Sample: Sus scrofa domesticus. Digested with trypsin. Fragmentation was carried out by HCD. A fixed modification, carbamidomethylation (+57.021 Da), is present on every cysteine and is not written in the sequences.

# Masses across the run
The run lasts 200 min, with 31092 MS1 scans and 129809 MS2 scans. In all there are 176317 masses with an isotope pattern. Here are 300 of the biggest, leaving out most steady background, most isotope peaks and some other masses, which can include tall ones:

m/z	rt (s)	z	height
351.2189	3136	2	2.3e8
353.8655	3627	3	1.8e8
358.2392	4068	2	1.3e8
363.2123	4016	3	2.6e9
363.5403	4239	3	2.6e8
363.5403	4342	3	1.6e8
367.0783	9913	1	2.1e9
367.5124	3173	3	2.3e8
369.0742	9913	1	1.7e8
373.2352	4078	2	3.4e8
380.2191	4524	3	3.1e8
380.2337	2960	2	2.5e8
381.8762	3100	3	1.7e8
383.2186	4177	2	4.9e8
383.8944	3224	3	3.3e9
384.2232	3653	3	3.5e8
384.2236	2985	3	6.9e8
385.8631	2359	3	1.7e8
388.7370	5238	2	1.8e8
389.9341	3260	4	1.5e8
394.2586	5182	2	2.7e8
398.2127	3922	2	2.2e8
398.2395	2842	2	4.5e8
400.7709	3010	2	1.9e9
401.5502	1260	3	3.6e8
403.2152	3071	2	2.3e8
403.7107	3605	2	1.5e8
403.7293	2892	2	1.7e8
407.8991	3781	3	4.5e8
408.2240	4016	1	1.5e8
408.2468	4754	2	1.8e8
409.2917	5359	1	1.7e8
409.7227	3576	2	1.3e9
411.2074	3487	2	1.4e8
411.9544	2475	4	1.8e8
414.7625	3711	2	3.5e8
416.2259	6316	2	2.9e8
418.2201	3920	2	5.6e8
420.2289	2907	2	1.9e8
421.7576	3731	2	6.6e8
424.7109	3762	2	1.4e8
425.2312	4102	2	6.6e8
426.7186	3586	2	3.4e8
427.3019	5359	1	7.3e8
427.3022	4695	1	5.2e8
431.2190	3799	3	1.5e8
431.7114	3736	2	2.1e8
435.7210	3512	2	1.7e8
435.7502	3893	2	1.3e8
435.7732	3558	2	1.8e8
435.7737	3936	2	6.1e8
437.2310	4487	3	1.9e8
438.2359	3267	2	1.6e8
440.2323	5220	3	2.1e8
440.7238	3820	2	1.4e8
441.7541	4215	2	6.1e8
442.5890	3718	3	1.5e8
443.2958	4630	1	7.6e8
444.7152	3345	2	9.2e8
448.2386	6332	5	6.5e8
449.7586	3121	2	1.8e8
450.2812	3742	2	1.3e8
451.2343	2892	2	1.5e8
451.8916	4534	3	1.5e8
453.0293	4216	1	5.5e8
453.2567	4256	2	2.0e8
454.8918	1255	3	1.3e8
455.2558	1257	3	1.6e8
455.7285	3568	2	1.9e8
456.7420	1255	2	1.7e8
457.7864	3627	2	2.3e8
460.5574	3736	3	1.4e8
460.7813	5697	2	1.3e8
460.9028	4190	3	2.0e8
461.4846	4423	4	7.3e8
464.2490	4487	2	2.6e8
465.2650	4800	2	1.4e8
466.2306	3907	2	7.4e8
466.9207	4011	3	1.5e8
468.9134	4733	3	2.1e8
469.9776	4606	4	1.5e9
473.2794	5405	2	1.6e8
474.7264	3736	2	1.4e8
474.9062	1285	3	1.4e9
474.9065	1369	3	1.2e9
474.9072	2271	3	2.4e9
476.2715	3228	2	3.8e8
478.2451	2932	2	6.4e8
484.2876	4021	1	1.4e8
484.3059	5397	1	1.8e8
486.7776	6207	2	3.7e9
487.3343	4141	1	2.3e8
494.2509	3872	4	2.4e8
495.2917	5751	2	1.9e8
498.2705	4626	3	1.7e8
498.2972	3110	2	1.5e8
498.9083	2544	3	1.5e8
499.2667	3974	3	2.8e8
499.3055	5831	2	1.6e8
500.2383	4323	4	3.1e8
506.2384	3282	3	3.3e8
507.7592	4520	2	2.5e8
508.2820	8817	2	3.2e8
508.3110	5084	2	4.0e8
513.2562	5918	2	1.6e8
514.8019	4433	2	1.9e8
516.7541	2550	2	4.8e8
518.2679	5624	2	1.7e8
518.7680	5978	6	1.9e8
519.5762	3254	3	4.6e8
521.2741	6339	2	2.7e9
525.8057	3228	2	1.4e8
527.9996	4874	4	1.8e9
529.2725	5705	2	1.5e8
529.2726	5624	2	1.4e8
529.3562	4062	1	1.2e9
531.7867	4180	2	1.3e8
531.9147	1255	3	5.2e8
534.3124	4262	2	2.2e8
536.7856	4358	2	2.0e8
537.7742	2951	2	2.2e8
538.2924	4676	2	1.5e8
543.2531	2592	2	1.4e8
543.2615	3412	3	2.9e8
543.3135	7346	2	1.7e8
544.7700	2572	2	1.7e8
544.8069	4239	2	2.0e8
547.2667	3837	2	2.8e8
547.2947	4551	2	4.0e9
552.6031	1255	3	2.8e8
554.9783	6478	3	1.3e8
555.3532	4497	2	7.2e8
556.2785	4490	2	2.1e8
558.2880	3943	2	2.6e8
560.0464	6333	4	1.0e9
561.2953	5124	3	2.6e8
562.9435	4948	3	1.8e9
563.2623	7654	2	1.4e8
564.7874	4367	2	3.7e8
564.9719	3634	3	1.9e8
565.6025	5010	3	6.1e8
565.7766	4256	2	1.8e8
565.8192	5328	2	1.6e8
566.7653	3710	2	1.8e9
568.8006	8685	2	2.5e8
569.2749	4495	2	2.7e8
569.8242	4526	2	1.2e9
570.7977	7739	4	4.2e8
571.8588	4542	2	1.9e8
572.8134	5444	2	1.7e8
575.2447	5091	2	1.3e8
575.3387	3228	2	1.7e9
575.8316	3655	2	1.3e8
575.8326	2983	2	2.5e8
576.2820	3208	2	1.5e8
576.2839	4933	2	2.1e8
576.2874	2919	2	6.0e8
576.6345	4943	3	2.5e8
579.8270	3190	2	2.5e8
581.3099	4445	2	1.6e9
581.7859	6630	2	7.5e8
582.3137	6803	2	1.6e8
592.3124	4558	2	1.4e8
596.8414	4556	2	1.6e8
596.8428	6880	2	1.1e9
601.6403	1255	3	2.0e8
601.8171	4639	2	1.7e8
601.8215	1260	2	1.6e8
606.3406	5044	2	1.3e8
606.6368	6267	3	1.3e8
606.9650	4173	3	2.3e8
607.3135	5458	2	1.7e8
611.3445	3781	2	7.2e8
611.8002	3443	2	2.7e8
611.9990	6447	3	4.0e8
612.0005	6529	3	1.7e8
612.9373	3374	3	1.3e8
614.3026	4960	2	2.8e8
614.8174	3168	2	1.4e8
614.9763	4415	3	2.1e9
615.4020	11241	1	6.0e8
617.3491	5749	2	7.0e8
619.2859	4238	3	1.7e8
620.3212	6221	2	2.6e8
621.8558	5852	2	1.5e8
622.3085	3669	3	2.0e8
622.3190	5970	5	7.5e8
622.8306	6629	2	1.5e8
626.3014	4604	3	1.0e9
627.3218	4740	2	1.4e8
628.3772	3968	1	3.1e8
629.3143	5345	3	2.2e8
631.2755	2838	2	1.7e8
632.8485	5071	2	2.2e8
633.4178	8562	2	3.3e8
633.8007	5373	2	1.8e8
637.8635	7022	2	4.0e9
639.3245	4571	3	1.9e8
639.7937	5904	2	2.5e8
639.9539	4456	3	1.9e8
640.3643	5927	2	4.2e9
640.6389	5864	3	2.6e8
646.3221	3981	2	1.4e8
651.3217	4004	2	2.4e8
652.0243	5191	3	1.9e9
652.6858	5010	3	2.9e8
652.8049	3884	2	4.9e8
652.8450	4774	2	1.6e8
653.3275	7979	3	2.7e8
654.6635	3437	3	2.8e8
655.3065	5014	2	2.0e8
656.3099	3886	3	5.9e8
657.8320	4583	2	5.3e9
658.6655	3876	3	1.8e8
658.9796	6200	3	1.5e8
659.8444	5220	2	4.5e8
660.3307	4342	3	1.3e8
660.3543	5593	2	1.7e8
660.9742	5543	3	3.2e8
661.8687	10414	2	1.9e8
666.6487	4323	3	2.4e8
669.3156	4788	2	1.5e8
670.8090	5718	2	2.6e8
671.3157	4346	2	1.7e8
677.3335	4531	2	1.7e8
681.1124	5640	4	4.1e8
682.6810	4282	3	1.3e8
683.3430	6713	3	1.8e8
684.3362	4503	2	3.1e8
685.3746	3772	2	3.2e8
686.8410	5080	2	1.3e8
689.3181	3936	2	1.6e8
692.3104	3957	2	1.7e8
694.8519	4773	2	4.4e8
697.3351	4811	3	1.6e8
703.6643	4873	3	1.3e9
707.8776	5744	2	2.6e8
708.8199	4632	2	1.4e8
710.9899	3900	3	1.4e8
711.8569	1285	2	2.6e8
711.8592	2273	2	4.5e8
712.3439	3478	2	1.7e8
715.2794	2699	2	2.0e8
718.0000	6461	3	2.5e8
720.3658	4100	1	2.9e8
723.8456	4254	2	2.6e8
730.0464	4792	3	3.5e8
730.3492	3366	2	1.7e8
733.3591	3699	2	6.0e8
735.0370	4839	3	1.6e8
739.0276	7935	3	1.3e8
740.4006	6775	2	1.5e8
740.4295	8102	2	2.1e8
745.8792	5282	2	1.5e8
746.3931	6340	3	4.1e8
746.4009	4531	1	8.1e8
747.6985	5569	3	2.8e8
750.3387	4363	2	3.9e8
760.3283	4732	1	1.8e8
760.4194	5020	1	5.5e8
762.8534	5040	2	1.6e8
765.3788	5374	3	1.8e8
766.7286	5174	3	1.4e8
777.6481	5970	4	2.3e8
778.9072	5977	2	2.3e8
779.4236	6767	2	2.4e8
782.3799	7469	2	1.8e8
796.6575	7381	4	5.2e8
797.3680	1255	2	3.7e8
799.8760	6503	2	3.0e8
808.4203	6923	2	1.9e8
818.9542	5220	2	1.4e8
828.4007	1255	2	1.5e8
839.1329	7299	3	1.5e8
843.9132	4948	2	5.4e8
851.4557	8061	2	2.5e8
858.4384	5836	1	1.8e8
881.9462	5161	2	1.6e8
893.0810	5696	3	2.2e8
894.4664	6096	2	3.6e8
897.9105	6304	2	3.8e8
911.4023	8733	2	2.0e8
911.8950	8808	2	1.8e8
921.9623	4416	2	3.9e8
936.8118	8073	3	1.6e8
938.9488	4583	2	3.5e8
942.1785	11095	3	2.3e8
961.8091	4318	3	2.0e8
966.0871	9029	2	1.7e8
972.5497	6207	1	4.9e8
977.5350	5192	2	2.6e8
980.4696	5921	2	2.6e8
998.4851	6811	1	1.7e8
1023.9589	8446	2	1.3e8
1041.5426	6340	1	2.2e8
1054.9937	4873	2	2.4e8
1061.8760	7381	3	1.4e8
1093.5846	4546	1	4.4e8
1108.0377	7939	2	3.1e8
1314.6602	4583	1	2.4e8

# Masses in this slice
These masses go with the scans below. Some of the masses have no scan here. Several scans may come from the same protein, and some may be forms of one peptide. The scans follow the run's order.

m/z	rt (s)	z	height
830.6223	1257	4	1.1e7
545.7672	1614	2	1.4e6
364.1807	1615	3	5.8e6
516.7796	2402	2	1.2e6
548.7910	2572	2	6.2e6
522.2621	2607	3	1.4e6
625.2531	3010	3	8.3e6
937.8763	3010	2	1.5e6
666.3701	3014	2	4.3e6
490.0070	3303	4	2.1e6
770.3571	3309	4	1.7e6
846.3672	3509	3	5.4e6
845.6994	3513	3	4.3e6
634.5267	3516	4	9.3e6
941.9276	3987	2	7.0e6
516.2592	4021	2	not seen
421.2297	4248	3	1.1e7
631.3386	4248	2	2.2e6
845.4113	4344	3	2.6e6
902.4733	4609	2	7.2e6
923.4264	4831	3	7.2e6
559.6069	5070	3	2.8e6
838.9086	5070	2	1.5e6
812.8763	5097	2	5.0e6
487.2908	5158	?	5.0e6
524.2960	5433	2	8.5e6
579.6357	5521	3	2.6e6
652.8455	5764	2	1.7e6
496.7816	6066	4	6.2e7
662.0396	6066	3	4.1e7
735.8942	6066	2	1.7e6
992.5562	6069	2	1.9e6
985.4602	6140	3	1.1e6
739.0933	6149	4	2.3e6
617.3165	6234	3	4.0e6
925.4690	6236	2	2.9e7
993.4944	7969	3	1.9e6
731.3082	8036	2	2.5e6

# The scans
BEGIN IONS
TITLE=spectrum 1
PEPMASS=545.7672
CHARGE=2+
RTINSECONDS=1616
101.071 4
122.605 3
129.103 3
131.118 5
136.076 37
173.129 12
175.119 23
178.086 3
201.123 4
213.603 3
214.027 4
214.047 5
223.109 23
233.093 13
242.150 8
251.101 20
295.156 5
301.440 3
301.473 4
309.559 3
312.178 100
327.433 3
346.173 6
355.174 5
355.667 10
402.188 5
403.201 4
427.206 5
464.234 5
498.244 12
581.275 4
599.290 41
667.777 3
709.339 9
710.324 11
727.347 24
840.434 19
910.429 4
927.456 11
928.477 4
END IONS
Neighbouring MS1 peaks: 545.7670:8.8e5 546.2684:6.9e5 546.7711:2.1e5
Fragment ions: 175.119 y1 | 312.178 y2 | 427.206 y3 | 498.244 y4 | 599.290 y5 | 727.347 y6 | 840.434 y7 | 927.456 y8 | 464.234 y8^2 | 251.101 b2 | 295.156 y2-17 | 581.275 y5-18 | 709.339 y6-18 | 710.324 y6-17 | 355.174 y6-18^2 | 355.667 y6-17^2 | 910.429 y8-17 | 233.093 b2-18 | 346.173 b3-18 | 223.109 a2 | 173.129 internal SL-28 | 201.123 internal SL | 242.150 internal LQ | 101.071 immonium Q | 136.076 immonium Y
Proposed peptide: YSLQTADHR (near certain)

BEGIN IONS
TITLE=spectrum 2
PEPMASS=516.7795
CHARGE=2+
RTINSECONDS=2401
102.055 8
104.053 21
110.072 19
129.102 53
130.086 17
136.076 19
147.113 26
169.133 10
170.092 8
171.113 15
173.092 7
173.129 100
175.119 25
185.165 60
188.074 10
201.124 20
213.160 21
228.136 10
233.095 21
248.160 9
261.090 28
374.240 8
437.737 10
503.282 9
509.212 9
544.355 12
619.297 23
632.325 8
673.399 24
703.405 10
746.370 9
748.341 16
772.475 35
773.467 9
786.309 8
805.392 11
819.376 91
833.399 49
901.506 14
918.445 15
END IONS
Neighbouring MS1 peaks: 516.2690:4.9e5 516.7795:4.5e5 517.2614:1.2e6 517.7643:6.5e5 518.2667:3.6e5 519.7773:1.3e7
Fragment ions: 147.113 y1 | 544.355 y4 | 673.399 y5 | 772.475 y6 | 901.506 y7 | 261.090 b2 | 129.102 y1-18 | 130.086 y1-17 | 233.095 a2 | 102.055 immonium E | 104.053 immonium M
Proposed peptide: MEVEQLRK (near certain)

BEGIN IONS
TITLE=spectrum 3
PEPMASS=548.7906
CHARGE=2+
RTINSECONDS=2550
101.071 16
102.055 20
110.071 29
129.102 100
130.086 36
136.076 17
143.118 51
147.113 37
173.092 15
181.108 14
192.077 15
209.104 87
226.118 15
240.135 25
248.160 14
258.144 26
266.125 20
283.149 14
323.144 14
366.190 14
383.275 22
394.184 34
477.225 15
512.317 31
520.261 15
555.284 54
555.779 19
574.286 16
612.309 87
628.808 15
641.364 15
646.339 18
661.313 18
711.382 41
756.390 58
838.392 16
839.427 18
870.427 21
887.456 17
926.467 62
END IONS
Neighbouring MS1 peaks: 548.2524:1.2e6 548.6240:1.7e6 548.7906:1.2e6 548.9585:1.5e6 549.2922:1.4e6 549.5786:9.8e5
Fragment ions: 147.113 y1 | 711.382 y7 | 129.102 y1-18 | 130.086 y1-17 | 240.135 b2-17 | 101.071 immonium Q | 102.055 immonium E
Proposed peptide: KQEAQGPPNK (toss-up)
Apparently also in the isolation window: RLLEEDNKEELQK [z=3] - 383.275 b3 | 512.317 b4 | 641.364 b5 | 646.339 y5 | 756.390 b6 | 870.427 b7

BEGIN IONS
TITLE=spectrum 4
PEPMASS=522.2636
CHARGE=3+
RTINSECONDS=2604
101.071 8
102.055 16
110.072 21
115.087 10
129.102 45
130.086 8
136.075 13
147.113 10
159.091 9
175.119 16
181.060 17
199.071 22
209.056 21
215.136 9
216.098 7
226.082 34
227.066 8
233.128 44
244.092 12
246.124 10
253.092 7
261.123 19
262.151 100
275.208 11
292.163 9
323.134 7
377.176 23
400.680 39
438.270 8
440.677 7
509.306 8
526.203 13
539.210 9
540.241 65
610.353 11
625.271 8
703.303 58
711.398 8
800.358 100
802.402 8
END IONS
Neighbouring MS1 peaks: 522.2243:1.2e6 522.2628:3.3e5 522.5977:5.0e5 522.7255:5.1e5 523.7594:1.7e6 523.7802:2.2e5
Fragment ions: 147.113 y1 | 275.208 y2 | 438.270 y3 | 509.306 y4 | 610.353 y5 | 711.398 y6 | 526.203 b4 | 625.271 b5 | 129.102 y1-18 | 130.086 y1-17 | 246.124 a2 | 101.071 immonium Q | 110.072 immonium H | 136.075 immonium Y | 159.091 immonium W
Proposed peptide: SWHDVQTTTAYKK (near certain)
Apparently also in the isolation window: ENPYYDSR [z=2] - 175.119 y1 | 244.092 b2 | 262.151 y2 | 377.176 y3 | 540.241 y4 | 703.303 y5 | 800.358 y6

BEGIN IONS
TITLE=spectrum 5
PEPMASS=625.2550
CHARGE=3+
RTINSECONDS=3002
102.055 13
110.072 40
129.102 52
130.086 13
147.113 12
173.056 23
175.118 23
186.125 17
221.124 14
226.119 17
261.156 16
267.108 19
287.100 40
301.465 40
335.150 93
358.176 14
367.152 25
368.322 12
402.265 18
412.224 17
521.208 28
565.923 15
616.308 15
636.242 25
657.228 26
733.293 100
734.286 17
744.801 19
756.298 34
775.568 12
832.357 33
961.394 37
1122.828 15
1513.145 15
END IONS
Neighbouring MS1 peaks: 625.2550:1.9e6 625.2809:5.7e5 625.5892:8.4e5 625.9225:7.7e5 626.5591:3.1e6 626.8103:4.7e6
Fragment ions: 175.118 y1 | 335.150 y2 | 521.208 y4 | 636.242 y5 | 733.293 y6 | 367.152 y6^2 | 832.357 y7 | 961.394 y8 | 744.801 y12^2 | 173.056 b2 | 287.100 b3 | 267.108 internal EH | 102.055 immonium E | 110.072 immonium H
Proposed peptide: DGNVTCEHEVPDADCR (near certain)

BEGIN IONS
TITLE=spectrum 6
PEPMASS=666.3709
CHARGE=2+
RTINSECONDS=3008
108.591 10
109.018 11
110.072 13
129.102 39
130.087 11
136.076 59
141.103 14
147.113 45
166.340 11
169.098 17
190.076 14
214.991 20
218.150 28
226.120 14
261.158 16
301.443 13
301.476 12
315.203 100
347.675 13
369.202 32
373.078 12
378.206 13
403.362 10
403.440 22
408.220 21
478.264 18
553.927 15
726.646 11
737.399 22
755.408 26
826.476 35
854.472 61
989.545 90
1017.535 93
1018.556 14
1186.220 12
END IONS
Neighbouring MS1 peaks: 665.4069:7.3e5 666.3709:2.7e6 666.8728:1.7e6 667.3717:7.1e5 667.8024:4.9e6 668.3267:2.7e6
Fragment ions: 147.113 y1 | 218.150 y2 | 315.203 y3 | 478.264 y4 | 755.408 b7 | 378.206 b7^2 | 854.472 b8 | 1017.535 b9 | 129.102 y1-18 | 130.087 y1-17 | 737.399 b7-18 | 369.202 b7-18^2 | 826.476 a8 | 989.545 a9 | 141.103 internal PA-28 | 169.098 internal PA | 136.076 immonium Y
Proposed peptide: RAEPTVTVYPAK (very likely)

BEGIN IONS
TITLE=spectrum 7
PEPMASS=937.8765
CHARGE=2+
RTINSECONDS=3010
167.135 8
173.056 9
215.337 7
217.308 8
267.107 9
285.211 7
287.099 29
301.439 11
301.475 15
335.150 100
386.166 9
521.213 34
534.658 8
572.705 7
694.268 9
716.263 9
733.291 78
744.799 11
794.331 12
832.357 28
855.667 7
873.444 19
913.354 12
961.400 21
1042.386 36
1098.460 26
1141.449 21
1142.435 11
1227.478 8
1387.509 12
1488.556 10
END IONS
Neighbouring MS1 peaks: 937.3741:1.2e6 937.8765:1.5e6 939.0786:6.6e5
Fragment ions: 335.150 y2 | 521.213 y4 | 733.291 y6 | 832.357 y7 | 961.400 y8 | 1098.460 y9 | 694.268 y11^2 | 1488.556 y12 | 744.799 y12^2 | 794.331 y13^2 | 173.056 b2 | 287.099 b3 | 386.166 b4 | 913.354 b8 | 1042.386 b9 | 1141.449 b10 | 716.263 y6-17 | 267.107 internal EH
Proposed peptide: DGNVTCEHEVPDADCR at M+1 (near certain)

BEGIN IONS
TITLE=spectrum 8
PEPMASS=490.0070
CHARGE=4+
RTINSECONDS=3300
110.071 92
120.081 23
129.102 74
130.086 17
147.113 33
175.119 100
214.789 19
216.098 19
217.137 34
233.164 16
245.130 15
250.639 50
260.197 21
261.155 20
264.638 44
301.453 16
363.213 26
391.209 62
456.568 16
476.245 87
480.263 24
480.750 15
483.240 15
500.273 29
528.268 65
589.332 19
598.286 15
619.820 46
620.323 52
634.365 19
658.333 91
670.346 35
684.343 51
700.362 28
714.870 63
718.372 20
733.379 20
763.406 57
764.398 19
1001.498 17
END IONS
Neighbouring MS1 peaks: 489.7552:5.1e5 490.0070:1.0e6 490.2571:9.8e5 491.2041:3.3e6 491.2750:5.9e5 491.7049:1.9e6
Fragment ions: 175.119 y1 | 476.245 y4 | 589.332 y5 | 718.372 y6 | 1001.498 y9 | 658.333 y12^2 | 714.870 y13^2 | 391.209 b3 | 528.268 b4 | 264.638 b4^2 | 619.820 b11^2 | 684.343 b12^2 | 456.568 b12^3 | 700.362 y6-18 | 363.213 a3 | 500.273 a4 | 110.071 immonium H | 620.323 b11^2 M+1
Proposed peptide: RYAHLSARPADEISVDR at M+1 (near certain)

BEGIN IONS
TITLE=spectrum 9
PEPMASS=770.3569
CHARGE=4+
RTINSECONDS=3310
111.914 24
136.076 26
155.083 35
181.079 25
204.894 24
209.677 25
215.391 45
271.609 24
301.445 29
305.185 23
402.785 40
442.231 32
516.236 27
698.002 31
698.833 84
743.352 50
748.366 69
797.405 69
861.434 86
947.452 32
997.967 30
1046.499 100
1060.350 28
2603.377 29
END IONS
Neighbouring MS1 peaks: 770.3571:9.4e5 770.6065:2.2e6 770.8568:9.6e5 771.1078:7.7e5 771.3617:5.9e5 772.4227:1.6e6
Fragment ions: 797.405 y15^2 | 861.434 y17^2 | 947.452 y19^2 | 997.967 y20^2 | 1046.499 y21^2 | 698.002 y21^3
Proposed peptide: MEEESGAPGVPTGN[Deamidated]GAPGPKGEGERPAQNEK (toss-up)

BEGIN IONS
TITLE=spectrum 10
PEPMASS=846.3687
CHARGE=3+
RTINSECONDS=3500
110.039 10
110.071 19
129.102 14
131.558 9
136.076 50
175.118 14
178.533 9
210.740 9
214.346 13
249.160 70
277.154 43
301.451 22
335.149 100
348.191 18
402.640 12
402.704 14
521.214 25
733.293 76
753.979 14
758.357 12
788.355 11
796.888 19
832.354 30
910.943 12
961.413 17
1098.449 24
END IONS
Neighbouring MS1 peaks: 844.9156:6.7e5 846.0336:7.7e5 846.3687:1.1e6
Fragment ions: 175.118 y1 | 335.149 y2 | 521.214 y4 | 733.293 y6 | 832.354 y7 | 961.413 y8 | 1098.449 y9 | 277.154 b2 | 348.191 b3 | 249.160 a2 | 110.071 immonium H | 136.076 immonium Y
Proposed peptide: YLAADKDGNVTCEHEVPDADCR at M+2 (very likely)

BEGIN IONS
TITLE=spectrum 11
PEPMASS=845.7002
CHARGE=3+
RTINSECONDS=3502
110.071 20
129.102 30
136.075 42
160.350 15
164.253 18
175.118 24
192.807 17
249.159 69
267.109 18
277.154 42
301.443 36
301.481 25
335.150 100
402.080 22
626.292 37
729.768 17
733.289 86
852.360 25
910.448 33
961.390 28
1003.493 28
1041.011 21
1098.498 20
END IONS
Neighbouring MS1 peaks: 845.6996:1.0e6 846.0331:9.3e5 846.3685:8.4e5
Compared with scan 5, the neutral mass is about 661.34 Da heavier. The peaks in common include that scan's y1, y2, y6 and y8.
Fragment ions: 175.118 y1 | 335.150 y2 | 733.289 y6 | 961.390 y8 | 277.154 b2 | 852.360 b15^2 | 249.159 a2 | 267.109 internal EH | 110.071 immonium H | 136.075 immonium Y
Proposed peptide: YLAADKDGNVTCEHEVPDADCR (very likely)

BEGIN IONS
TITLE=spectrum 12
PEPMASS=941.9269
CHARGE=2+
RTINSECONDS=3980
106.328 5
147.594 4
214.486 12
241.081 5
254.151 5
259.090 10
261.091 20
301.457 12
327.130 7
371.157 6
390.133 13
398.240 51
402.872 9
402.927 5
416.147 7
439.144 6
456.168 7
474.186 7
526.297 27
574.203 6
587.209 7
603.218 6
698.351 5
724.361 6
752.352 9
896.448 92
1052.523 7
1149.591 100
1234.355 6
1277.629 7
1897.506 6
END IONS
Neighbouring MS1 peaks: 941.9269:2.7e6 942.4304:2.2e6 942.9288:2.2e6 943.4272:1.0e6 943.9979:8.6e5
Fragment ions: 398.240 y4 | 526.297 y6 | 698.351 y8 | 896.448 y10 | 1149.591 y13 | 261.091 b2 | 390.133 b3 | 254.151 internal PGV | 371.157 internal PTGN[Deamidated]
Proposed peptide: MEEESGAPGVPTGN[Deamidated]GAPGPK (very likely)

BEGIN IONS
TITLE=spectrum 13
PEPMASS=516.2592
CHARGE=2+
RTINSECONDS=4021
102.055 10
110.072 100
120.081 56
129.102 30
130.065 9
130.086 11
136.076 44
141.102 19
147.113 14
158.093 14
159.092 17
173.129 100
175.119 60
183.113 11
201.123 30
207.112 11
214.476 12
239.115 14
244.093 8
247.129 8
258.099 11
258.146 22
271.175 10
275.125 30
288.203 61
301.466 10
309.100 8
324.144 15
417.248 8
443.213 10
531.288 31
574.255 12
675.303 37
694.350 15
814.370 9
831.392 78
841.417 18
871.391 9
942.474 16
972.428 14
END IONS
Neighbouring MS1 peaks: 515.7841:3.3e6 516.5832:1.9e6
Fragment ions: 175.119 y1 | 443.213 y3 | 574.255 y4 | 675.303 y5 | 831.392 y7 | 201.123 b2 | 258.146 b3 | 158.093 y1-17 | 814.370 y7-17 | 183.113 b2-18 | 173.129 a2 | 110.072 immonium H
Proposed peptide: TVGVTMMHR (near certain)

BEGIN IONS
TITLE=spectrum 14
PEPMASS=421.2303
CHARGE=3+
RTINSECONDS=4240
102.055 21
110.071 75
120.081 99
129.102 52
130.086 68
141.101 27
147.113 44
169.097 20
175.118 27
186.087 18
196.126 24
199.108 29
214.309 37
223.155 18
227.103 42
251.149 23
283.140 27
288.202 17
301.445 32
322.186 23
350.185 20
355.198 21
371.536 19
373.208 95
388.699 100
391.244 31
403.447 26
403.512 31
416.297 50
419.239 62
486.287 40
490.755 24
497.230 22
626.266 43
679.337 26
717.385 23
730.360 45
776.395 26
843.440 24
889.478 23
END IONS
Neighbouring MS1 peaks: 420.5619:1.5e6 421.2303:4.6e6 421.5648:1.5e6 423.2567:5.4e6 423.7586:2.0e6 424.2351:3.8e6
Fragment ions: 147.113 y1 | 373.208 y3 | 486.287 y4 | 730.360 y6 | 843.440 y7 | 490.755 y8^2 | 169.097 b2 | 419.239 b4 | 776.395 b7 | 388.699 b7^2 | 889.478 b8 | 129.102 y1-18 | 130.086 y1-17 | 355.198 y3-18 | 141.101 a2 | 391.244 a4 | 199.108 internal PE-28 | 223.155 internal LH-28 | 227.103 internal PE | 251.149 internal LH | 322.186 internal ALH | 102.055 immonium E | 110.071 immonium H
Proposed peptide: PALHIEDLPEK (near certain)

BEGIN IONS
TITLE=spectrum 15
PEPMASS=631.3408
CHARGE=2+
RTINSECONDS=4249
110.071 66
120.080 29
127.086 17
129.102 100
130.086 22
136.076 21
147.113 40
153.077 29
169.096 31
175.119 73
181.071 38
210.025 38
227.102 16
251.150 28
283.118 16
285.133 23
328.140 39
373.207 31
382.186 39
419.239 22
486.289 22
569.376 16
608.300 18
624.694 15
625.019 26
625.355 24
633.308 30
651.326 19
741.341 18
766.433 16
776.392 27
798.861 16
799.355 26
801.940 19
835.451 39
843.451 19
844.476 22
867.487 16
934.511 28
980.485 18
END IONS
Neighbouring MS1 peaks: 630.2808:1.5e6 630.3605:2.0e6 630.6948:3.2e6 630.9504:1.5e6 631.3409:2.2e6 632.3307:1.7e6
Same neutral mass as scan 14, in a different charge state and at about the same time. Recurring here: scan 14's b2, b4, b7, y1, y3, y4 and y7.
Fragment ions: 147.113 y1 | 373.207 y3 | 486.289 y4 | 843.451 y7 | 169.096 b2 | 419.239 b4 | 776.392 b7 | 129.102 y1-18 | 130.086 y1-17 | 110.071 immonium H
Proposed peptide: PALHIEDLPEK (near certain)

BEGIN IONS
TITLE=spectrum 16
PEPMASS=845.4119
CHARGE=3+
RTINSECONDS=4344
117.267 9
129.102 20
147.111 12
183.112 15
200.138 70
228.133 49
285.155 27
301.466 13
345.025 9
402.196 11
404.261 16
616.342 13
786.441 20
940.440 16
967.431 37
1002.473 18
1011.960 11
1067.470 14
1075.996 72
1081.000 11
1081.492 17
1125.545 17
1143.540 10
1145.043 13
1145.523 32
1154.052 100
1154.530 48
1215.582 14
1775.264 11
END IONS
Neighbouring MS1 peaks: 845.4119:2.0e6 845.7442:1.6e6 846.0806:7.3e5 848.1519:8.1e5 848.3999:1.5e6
Fragment ions: 147.111 y1 | 1002.473 y18^2 | 1075.996 y19^2 | 1125.545 y20^2 | 1154.052 y21^2 | 228.133 b2 | 285.155 b3 | 1081.000 b20^2 | 129.102 y1-18 | 1145.043 y21-18^2 | 1145.523 y21-17^2 | 200.138 a2 | 1081.492 b20^2 M+1
Proposed peptide: NIGVFAVTENSNRRDEGGEDLNK (very likely)

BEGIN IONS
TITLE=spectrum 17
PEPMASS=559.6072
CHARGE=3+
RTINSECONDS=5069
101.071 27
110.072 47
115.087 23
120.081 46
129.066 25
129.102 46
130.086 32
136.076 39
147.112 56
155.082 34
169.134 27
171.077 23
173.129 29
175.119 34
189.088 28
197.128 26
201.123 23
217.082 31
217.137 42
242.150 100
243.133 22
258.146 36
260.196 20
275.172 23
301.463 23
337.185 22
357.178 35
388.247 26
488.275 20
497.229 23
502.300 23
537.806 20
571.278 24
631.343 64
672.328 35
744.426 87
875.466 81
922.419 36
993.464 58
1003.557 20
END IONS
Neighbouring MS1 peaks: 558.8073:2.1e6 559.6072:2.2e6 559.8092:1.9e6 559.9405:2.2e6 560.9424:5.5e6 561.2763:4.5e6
Fragment ions: 175.119 y1 | 672.328 y5 | 922.419 y7 | 993.464 y8 | 497.229 y8^2 | 217.082 b2 | 571.278 b6 | 189.088 a2 | 258.146 internal GLS | 110.072 immonium H | 136.076 immonium Y
Proposed peptide: TDPGLSIASYTHVCR (very likely)
Apparently also in the isolation window: GALMLENLQK [z=2] - 129.066 b2 | 147.112 y1 | 242.150 b3 | 275.172 y2 | 502.300 y4 | 631.343 y5 | 744.426 y6 | 875.466 y7

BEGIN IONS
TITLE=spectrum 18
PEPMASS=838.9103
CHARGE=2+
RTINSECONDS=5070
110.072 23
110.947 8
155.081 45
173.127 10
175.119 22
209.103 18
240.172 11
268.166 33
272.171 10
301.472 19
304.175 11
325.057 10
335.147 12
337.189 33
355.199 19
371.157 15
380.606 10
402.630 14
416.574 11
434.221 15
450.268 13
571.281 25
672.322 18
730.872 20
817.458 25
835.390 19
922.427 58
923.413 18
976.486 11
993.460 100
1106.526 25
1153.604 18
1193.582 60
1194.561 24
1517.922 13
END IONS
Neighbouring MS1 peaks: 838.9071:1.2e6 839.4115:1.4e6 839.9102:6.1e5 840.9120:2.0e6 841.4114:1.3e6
Same neutral mass as scan 17, in a different charge state and at about the same time. Recurring here: that scan's b6, y1, y5, y7 and y8.
Fragment ions: 175.119 y1 | 335.147 y2 | 434.221 y3 | 672.322 y5 | 835.390 y6 | 922.427 y7 | 993.460 y8 | 1193.582 y10 | 730.872 y13^2 | 371.157 b4 | 571.281 b6 | 1106.526 b11 | 155.081 internal PG | 268.166 internal PGL | 355.199 internal PGLS | 110.072 immonium H
Proposed peptide: TDPGLSIASYTHVCR (near certain)

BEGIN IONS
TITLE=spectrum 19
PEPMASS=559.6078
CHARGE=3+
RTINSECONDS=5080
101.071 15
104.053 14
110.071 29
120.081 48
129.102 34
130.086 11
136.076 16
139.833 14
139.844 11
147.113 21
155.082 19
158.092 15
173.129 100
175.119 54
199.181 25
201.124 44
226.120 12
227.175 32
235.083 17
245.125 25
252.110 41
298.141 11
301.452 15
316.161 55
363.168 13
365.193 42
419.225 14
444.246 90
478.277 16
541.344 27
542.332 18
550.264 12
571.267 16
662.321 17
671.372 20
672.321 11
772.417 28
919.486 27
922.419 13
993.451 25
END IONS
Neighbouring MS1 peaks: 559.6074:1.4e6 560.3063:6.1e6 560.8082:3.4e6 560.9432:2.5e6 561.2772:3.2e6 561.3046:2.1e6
Same precursor as scan 17 and at about the same time. Recurring here: that scan's b6, y1, y5, y7 and y8.
Fragment ions: 175.119 y1 | 672.321 y5 | 922.419 y7 | 993.451 y8 | 571.267 b6 | 158.092 y1-17 | 110.071 immonium H | 136.076 immonium Y
Proposed peptide: TDPGLSIASYTHVCR (very likely)

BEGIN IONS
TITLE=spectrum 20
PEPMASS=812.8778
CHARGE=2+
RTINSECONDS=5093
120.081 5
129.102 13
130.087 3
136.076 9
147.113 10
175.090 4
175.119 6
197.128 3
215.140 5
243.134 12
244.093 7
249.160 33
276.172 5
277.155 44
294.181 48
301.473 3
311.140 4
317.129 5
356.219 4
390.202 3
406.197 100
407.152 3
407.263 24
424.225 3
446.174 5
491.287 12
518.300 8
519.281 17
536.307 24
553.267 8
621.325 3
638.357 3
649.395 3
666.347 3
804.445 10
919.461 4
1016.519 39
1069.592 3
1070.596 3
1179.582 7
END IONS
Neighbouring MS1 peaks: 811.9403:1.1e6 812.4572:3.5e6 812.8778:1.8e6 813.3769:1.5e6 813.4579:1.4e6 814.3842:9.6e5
Fragment ions: 175.119 y1 | 804.445 y7 | 919.461 y8 | 1016.519 y9 | 1179.582 y10 | 317.129 b3 | 446.174 b4 | 175.090 a2 | 136.076 immonium Y
Proposed peptide: AMNEYPDSCAVLVR (very likely)

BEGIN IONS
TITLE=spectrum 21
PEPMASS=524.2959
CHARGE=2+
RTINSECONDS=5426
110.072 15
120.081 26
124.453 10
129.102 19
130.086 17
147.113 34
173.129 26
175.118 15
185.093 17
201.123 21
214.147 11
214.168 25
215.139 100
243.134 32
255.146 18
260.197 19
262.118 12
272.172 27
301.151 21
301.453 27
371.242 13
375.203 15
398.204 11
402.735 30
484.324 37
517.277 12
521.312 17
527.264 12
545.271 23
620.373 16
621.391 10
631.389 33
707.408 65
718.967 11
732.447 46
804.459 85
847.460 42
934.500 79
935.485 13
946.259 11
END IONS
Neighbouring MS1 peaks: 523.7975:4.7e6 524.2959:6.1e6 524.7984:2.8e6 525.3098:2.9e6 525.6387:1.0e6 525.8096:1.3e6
Fragment ions: 175.118 y1 | 272.172 y2 | 371.242 y3 | 484.324 y4 | 631.389 y5 | 732.447 y6 | 847.460 y7 | 934.500 y8 | 201.123 b2 | 255.146 y2-17 | 173.129 a2 | 120.081 immonium F
Proposed peptide: ISDTFLVPR (near certain)

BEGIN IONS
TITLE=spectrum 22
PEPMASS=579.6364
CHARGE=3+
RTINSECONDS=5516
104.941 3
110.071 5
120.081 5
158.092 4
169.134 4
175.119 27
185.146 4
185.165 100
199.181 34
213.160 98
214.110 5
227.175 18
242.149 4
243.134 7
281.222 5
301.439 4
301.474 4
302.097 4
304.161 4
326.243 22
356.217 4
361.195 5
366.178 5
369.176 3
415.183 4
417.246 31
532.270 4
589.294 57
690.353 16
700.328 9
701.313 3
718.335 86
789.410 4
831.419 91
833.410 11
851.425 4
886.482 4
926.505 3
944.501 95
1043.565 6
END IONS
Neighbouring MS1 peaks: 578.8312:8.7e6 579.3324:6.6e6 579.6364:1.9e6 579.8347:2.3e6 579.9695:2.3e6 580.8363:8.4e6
Fragment ions: 175.119 y1 | 361.195 y2 | 690.353 y5 | 789.410 y6 | 886.482 y7 | 366.178 b3 | 851.425 b8 | 158.092 y1-17 | 833.410 b8-18 | 110.071 immonium H
Proposed peptide: VEHPSLTSPVTVEWR (very likely)

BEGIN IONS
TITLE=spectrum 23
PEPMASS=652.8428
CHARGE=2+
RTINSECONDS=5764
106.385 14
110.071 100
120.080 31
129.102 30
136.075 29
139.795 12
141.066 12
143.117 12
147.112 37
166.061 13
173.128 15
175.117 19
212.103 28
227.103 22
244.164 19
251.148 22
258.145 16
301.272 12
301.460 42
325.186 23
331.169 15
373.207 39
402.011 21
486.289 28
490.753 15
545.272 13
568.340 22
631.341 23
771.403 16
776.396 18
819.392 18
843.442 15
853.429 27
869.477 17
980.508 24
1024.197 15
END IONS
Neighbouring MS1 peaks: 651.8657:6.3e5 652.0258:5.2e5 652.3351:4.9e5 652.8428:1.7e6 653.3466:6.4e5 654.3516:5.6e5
Against scan 14, the neutral mass is about 43.00 Da heavier. Recurring here: that scan's y1, y3, y4, y7 and y8^2. Shifted by that mass: that scan's b2 to 212.103, b7 to 819.392.
Fragment ions: 147.112 y1 | 373.207 y3 | 486.289 y4 | 843.442 y7 | 980.508 y8 | 490.753 y8^2 | 141.066 b1 | 212.103 b2 | 325.186 b3 | 819.392 b7 | 129.102 y1-18 | 258.145 y2-18 | 227.103 internal PE | 251.148 internal LH | 110.071 immonium H
Proposed peptide: [Carbamyl]-PALHIEDLPEK (very likely)

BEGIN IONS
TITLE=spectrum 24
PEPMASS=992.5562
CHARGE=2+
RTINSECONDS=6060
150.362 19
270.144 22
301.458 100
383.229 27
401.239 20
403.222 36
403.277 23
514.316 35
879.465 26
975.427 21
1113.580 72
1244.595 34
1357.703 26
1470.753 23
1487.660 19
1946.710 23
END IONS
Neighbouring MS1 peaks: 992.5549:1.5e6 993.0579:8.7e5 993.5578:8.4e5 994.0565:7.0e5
Fragment ions: 879.465 y7 | 1113.580 y9 | 1357.703 y11 | 401.239 b4 | 270.144 b3-18 | 383.229 b4-18
Proposed peptide: LSSLIIIMPHHVEPLER (very likely)

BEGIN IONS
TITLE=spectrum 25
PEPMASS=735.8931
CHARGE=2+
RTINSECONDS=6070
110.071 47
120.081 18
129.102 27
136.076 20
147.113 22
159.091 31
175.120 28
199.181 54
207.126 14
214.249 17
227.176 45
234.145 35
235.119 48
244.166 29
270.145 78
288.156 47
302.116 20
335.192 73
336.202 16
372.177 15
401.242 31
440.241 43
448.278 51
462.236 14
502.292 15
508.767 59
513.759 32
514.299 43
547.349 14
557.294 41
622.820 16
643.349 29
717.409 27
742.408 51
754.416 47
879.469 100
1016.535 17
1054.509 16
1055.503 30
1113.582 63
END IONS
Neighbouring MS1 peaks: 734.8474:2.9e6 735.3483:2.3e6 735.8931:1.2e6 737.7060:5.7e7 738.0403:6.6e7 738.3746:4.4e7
Fragment ions: 175.120 y1 | 514.299 y4 | 643.349 y5 | 742.408 y6 | 879.469 y7 | 440.241 y7^2 | 1016.535 y8 | 508.767 y8^2 | 1113.582 y9 | 557.294 y9^2 | 622.820 y10^2 | 227.176 b2 | 199.181 a2 | 207.126 internal PH-28 | 235.119 internal PH | 372.177 internal PHH | 110.071 immonium H
Proposed peptide: IIMPHHVEPLER (near certain)

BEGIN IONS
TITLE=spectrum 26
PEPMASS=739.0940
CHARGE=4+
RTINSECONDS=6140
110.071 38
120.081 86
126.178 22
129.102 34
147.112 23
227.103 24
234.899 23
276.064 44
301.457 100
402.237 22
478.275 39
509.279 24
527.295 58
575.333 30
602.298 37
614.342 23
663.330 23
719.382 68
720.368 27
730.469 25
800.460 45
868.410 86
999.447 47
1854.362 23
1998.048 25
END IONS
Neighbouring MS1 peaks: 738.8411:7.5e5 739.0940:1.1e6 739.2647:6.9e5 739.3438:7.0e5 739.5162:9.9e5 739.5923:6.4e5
Fragment ions: 147.112 y1 | 478.275 y4 | 575.333 y5 | 719.382 y7 | 527.295 b4 | 868.410 b7 | 999.447 b8 | 129.102 y1-18 | 509.279 b4-18 | 227.103 internal PE | 276.064 internal CD | 110.071 immonium H | 120.081 immonium F
Proposed peptide: ERIQPEDMFVCDIDEQDISGPPPHK at M+1 (very likely)

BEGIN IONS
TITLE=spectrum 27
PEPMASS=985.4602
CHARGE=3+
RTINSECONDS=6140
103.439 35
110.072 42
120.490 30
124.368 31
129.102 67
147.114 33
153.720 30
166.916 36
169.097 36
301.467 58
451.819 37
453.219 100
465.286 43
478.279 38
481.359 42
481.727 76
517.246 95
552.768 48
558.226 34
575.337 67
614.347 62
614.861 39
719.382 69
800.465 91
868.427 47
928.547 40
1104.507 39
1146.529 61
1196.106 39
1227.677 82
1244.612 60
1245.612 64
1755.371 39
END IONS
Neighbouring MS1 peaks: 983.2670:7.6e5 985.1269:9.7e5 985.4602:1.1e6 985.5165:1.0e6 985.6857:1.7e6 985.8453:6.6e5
Fragment ions: 147.114 y1 | 478.279 y4 | 575.337 y5 | 719.382 y7 | 868.427 b7 | 1146.529 b9 | 1245.612 b10 | 129.102 y1-18 | 110.072 immonium H
Proposed peptide: ERIQPEDMFVCDIDEQDISGPPPHK at M+2 (very likely)

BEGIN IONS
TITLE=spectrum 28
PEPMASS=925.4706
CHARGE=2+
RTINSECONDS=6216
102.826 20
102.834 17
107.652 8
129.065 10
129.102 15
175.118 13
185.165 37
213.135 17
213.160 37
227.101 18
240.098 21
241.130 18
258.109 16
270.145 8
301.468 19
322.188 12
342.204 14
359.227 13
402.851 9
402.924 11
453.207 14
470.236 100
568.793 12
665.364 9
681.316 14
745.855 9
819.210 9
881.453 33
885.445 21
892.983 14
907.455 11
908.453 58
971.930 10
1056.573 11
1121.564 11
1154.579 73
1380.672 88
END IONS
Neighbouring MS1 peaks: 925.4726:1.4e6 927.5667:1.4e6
Fragment ions: 175.118 y1 | 322.188 y2 | 665.364 y5 | 885.445 y7 | 1154.579 y10 | 1380.672 y12 | 213.160 b2 | 342.204 b3 | 568.793 y10-18^2 | 745.855 y13-18^2 | 185.165 a2 | 270.145 internal PAT
Proposed peptide: LVEQPEPATGYTLEFR (near certain)

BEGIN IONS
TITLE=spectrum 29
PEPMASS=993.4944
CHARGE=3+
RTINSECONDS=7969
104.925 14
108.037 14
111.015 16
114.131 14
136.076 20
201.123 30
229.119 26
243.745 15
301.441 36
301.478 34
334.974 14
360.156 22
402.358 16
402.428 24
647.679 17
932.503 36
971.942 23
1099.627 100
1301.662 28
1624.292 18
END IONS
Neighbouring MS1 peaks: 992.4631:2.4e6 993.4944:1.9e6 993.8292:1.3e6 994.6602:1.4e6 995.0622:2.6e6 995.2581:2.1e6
Fragment ions: 1099.627 y9 | 1301.662 y11 | 229.119 b2 | 360.156 b3 | 201.123 a2 | 136.076 immonium Y
Proposed peptide: DLMLMSHLQDNIQHSDPPVQILYNR at M+1 (toss-up)

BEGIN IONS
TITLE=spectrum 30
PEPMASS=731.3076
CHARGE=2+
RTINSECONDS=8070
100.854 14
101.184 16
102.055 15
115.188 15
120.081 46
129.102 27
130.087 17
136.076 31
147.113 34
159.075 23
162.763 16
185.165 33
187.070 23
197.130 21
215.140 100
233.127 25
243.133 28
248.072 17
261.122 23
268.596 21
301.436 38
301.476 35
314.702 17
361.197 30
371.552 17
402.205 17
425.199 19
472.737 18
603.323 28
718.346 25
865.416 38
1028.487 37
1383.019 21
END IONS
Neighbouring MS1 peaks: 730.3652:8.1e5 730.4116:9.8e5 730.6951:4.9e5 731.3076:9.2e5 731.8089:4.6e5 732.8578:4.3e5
Fragment ions: 361.197 y2 | 603.323 y4 | 718.346 y5 | 865.416 y6 | 1028.487 y7 | 187.070 b2 | 159.075 a2 | 102.055 immonium E | 120.081 immonium F | 136.076 immonium Y
Proposed peptide: DASCYFDIEWR (near certain)

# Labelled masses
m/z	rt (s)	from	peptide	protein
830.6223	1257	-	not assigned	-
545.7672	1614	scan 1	YSLQTADHR	FSCN1
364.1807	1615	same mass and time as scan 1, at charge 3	YSLQTADHR	FSCN1
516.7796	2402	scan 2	MEVEQLRK	Guanine nucleotide-binding protein subunit gamma (A0A8D0RGC1)
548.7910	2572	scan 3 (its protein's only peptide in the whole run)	KQEAQGPPNK (uncertain)	L1 transposable element RRM domain-containing protein (A0A8D0R4F9), if the peptide is right (rests on one peptide)
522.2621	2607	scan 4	SWHDVQTTTAYKK	TPD52L1
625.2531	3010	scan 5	DGNVTCEHEVPDADCR	FSCN1
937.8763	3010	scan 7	DGNVTCEHEVPDADCR at M+1	FSCN1
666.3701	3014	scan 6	RAEPTVTVYPAK	Ig-like domain-containing protein (A0A4X1V923)
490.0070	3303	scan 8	RYAHLSARPADEISVDR at M+1	FSCN1
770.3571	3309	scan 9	MEEESGAPGVPTGN[Deamidated]GAPGPKGEGERPAQNEK (uncertain)	HNRNPM, if the peptide is right
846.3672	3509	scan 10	YLAADKDGNVTCEHEVPDADCR at M+2	FSCN1
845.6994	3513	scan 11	YLAADKDGNVTCEHEVPDADCR	FSCN1
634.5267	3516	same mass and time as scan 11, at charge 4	YLAADKDGNVTCEHEVPDADCR	FSCN1
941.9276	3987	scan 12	MEEESGAPGVPTGN[Deamidated]GAPGPK	HNRNPM
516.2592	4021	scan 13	TVGVTMMHR	Serpin H1 (A0A480U2E1)
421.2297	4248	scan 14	PALHIEDLPEK	Guanine nucleotide-binding protein subunit gamma (A0A8D0RGC1)
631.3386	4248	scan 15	PALHIEDLPEK	Guanine nucleotide-binding protein subunit gamma (A0A8D0RGC1)
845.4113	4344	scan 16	NIGVFAVTENSNRRDEGGEDLNK	UPAR/Ly6 domain-containing protein (A0A8D0NWG3)
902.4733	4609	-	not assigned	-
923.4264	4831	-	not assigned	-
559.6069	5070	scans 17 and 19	TDPGLSIASYTHVCR	UPAR/Ly6 domain-containing protein (A0A8D0NWG3)
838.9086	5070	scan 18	TDPGLSIASYTHVCR	UPAR/Ly6 domain-containing protein (A0A8D0NWG3)
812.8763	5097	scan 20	AMNEYPDSCAVLVR	APIP
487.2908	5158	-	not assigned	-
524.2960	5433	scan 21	ISDTFLVPR	Ig-like domain-containing protein (A0A4X1V923)
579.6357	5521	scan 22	VEHPSLTSPVTVEWR	Ig-like domain-containing protein (A0A4X1V923)
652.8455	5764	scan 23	[Carbamyl]-PALHIEDLPEK	Guanine nucleotide-binding protein subunit gamma (A0A8D0RGC1)
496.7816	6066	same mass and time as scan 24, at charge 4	LSSLIIIMPHHVEPLER	Serpin H1 (A0A480U2E1)
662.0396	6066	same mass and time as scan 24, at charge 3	LSSLIIIMPHHVEPLER	Serpin H1 (A0A480U2E1)
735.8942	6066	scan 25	IIMPHHVEPLER	Serpin H1 (A0A480U2E1)
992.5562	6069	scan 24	LSSLIIIMPHHVEPLER	Serpin H1 (A0A480U2E1)
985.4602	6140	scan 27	ERIQPEDMFVCDIDEQDISGPPPHK at M+2	APIP
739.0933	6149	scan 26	ERIQPEDMFVCDIDEQDISGPPPHK at M+1	APIP
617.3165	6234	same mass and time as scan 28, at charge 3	LVEQPEPATGYTLEFR	FSCN1
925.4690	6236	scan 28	LVEQPEPATGYTLEFR	FSCN1
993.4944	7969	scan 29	DLMLMSHLQDNIQHSDPPVQILYNR at M+1 (uncertain)	EIF3C, if the peptide is right
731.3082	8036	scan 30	DASCYFDIEWR	FSCN1

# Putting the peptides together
- Scans 1, 5, 7, 8, 10, 11, 28 and 30: 6 peptides of Fascin (FSCN1, A0A4X1TNB7). These scans cover residues 69-90, 151-167, 186-194, 202-217 and 331-341 of its 547 residues.
- Scans 2, 14, 15 and 23: 2 peptides of Guanine nucleotide-binding protein subunit gamma (A0A8D0RGC1). These scans cover residues 256-266 and 271-278 of its 327 residues.
- Scans 6, 21 and 22: 3 peptides of Ig-like domain-containing protein (A0A4X1V923). These scans cover residues 114-134 and 204-218 of its 311 residues.
- Scans 13, 24 and 25: 3 peptides of Serpin H1 (A0A480U2E1). These scans cover residues 311-319 and 344-360 of its 498 residues.
- Scans 16, 17, 18 and 19: 2 peptides of UPAR/Ly6 domain-containing protein (A0A8D0NWG3). These scans cover residues 91-105 and 382-404 of its 450 residues.
- Scans 20, 26 and 27: 2 peptides of Methylthioribulose-1-phosphate dehydratase (APIP, A0A8D0KDE0). These scans cover residues 66-90 and 180-193 of its 242 residues.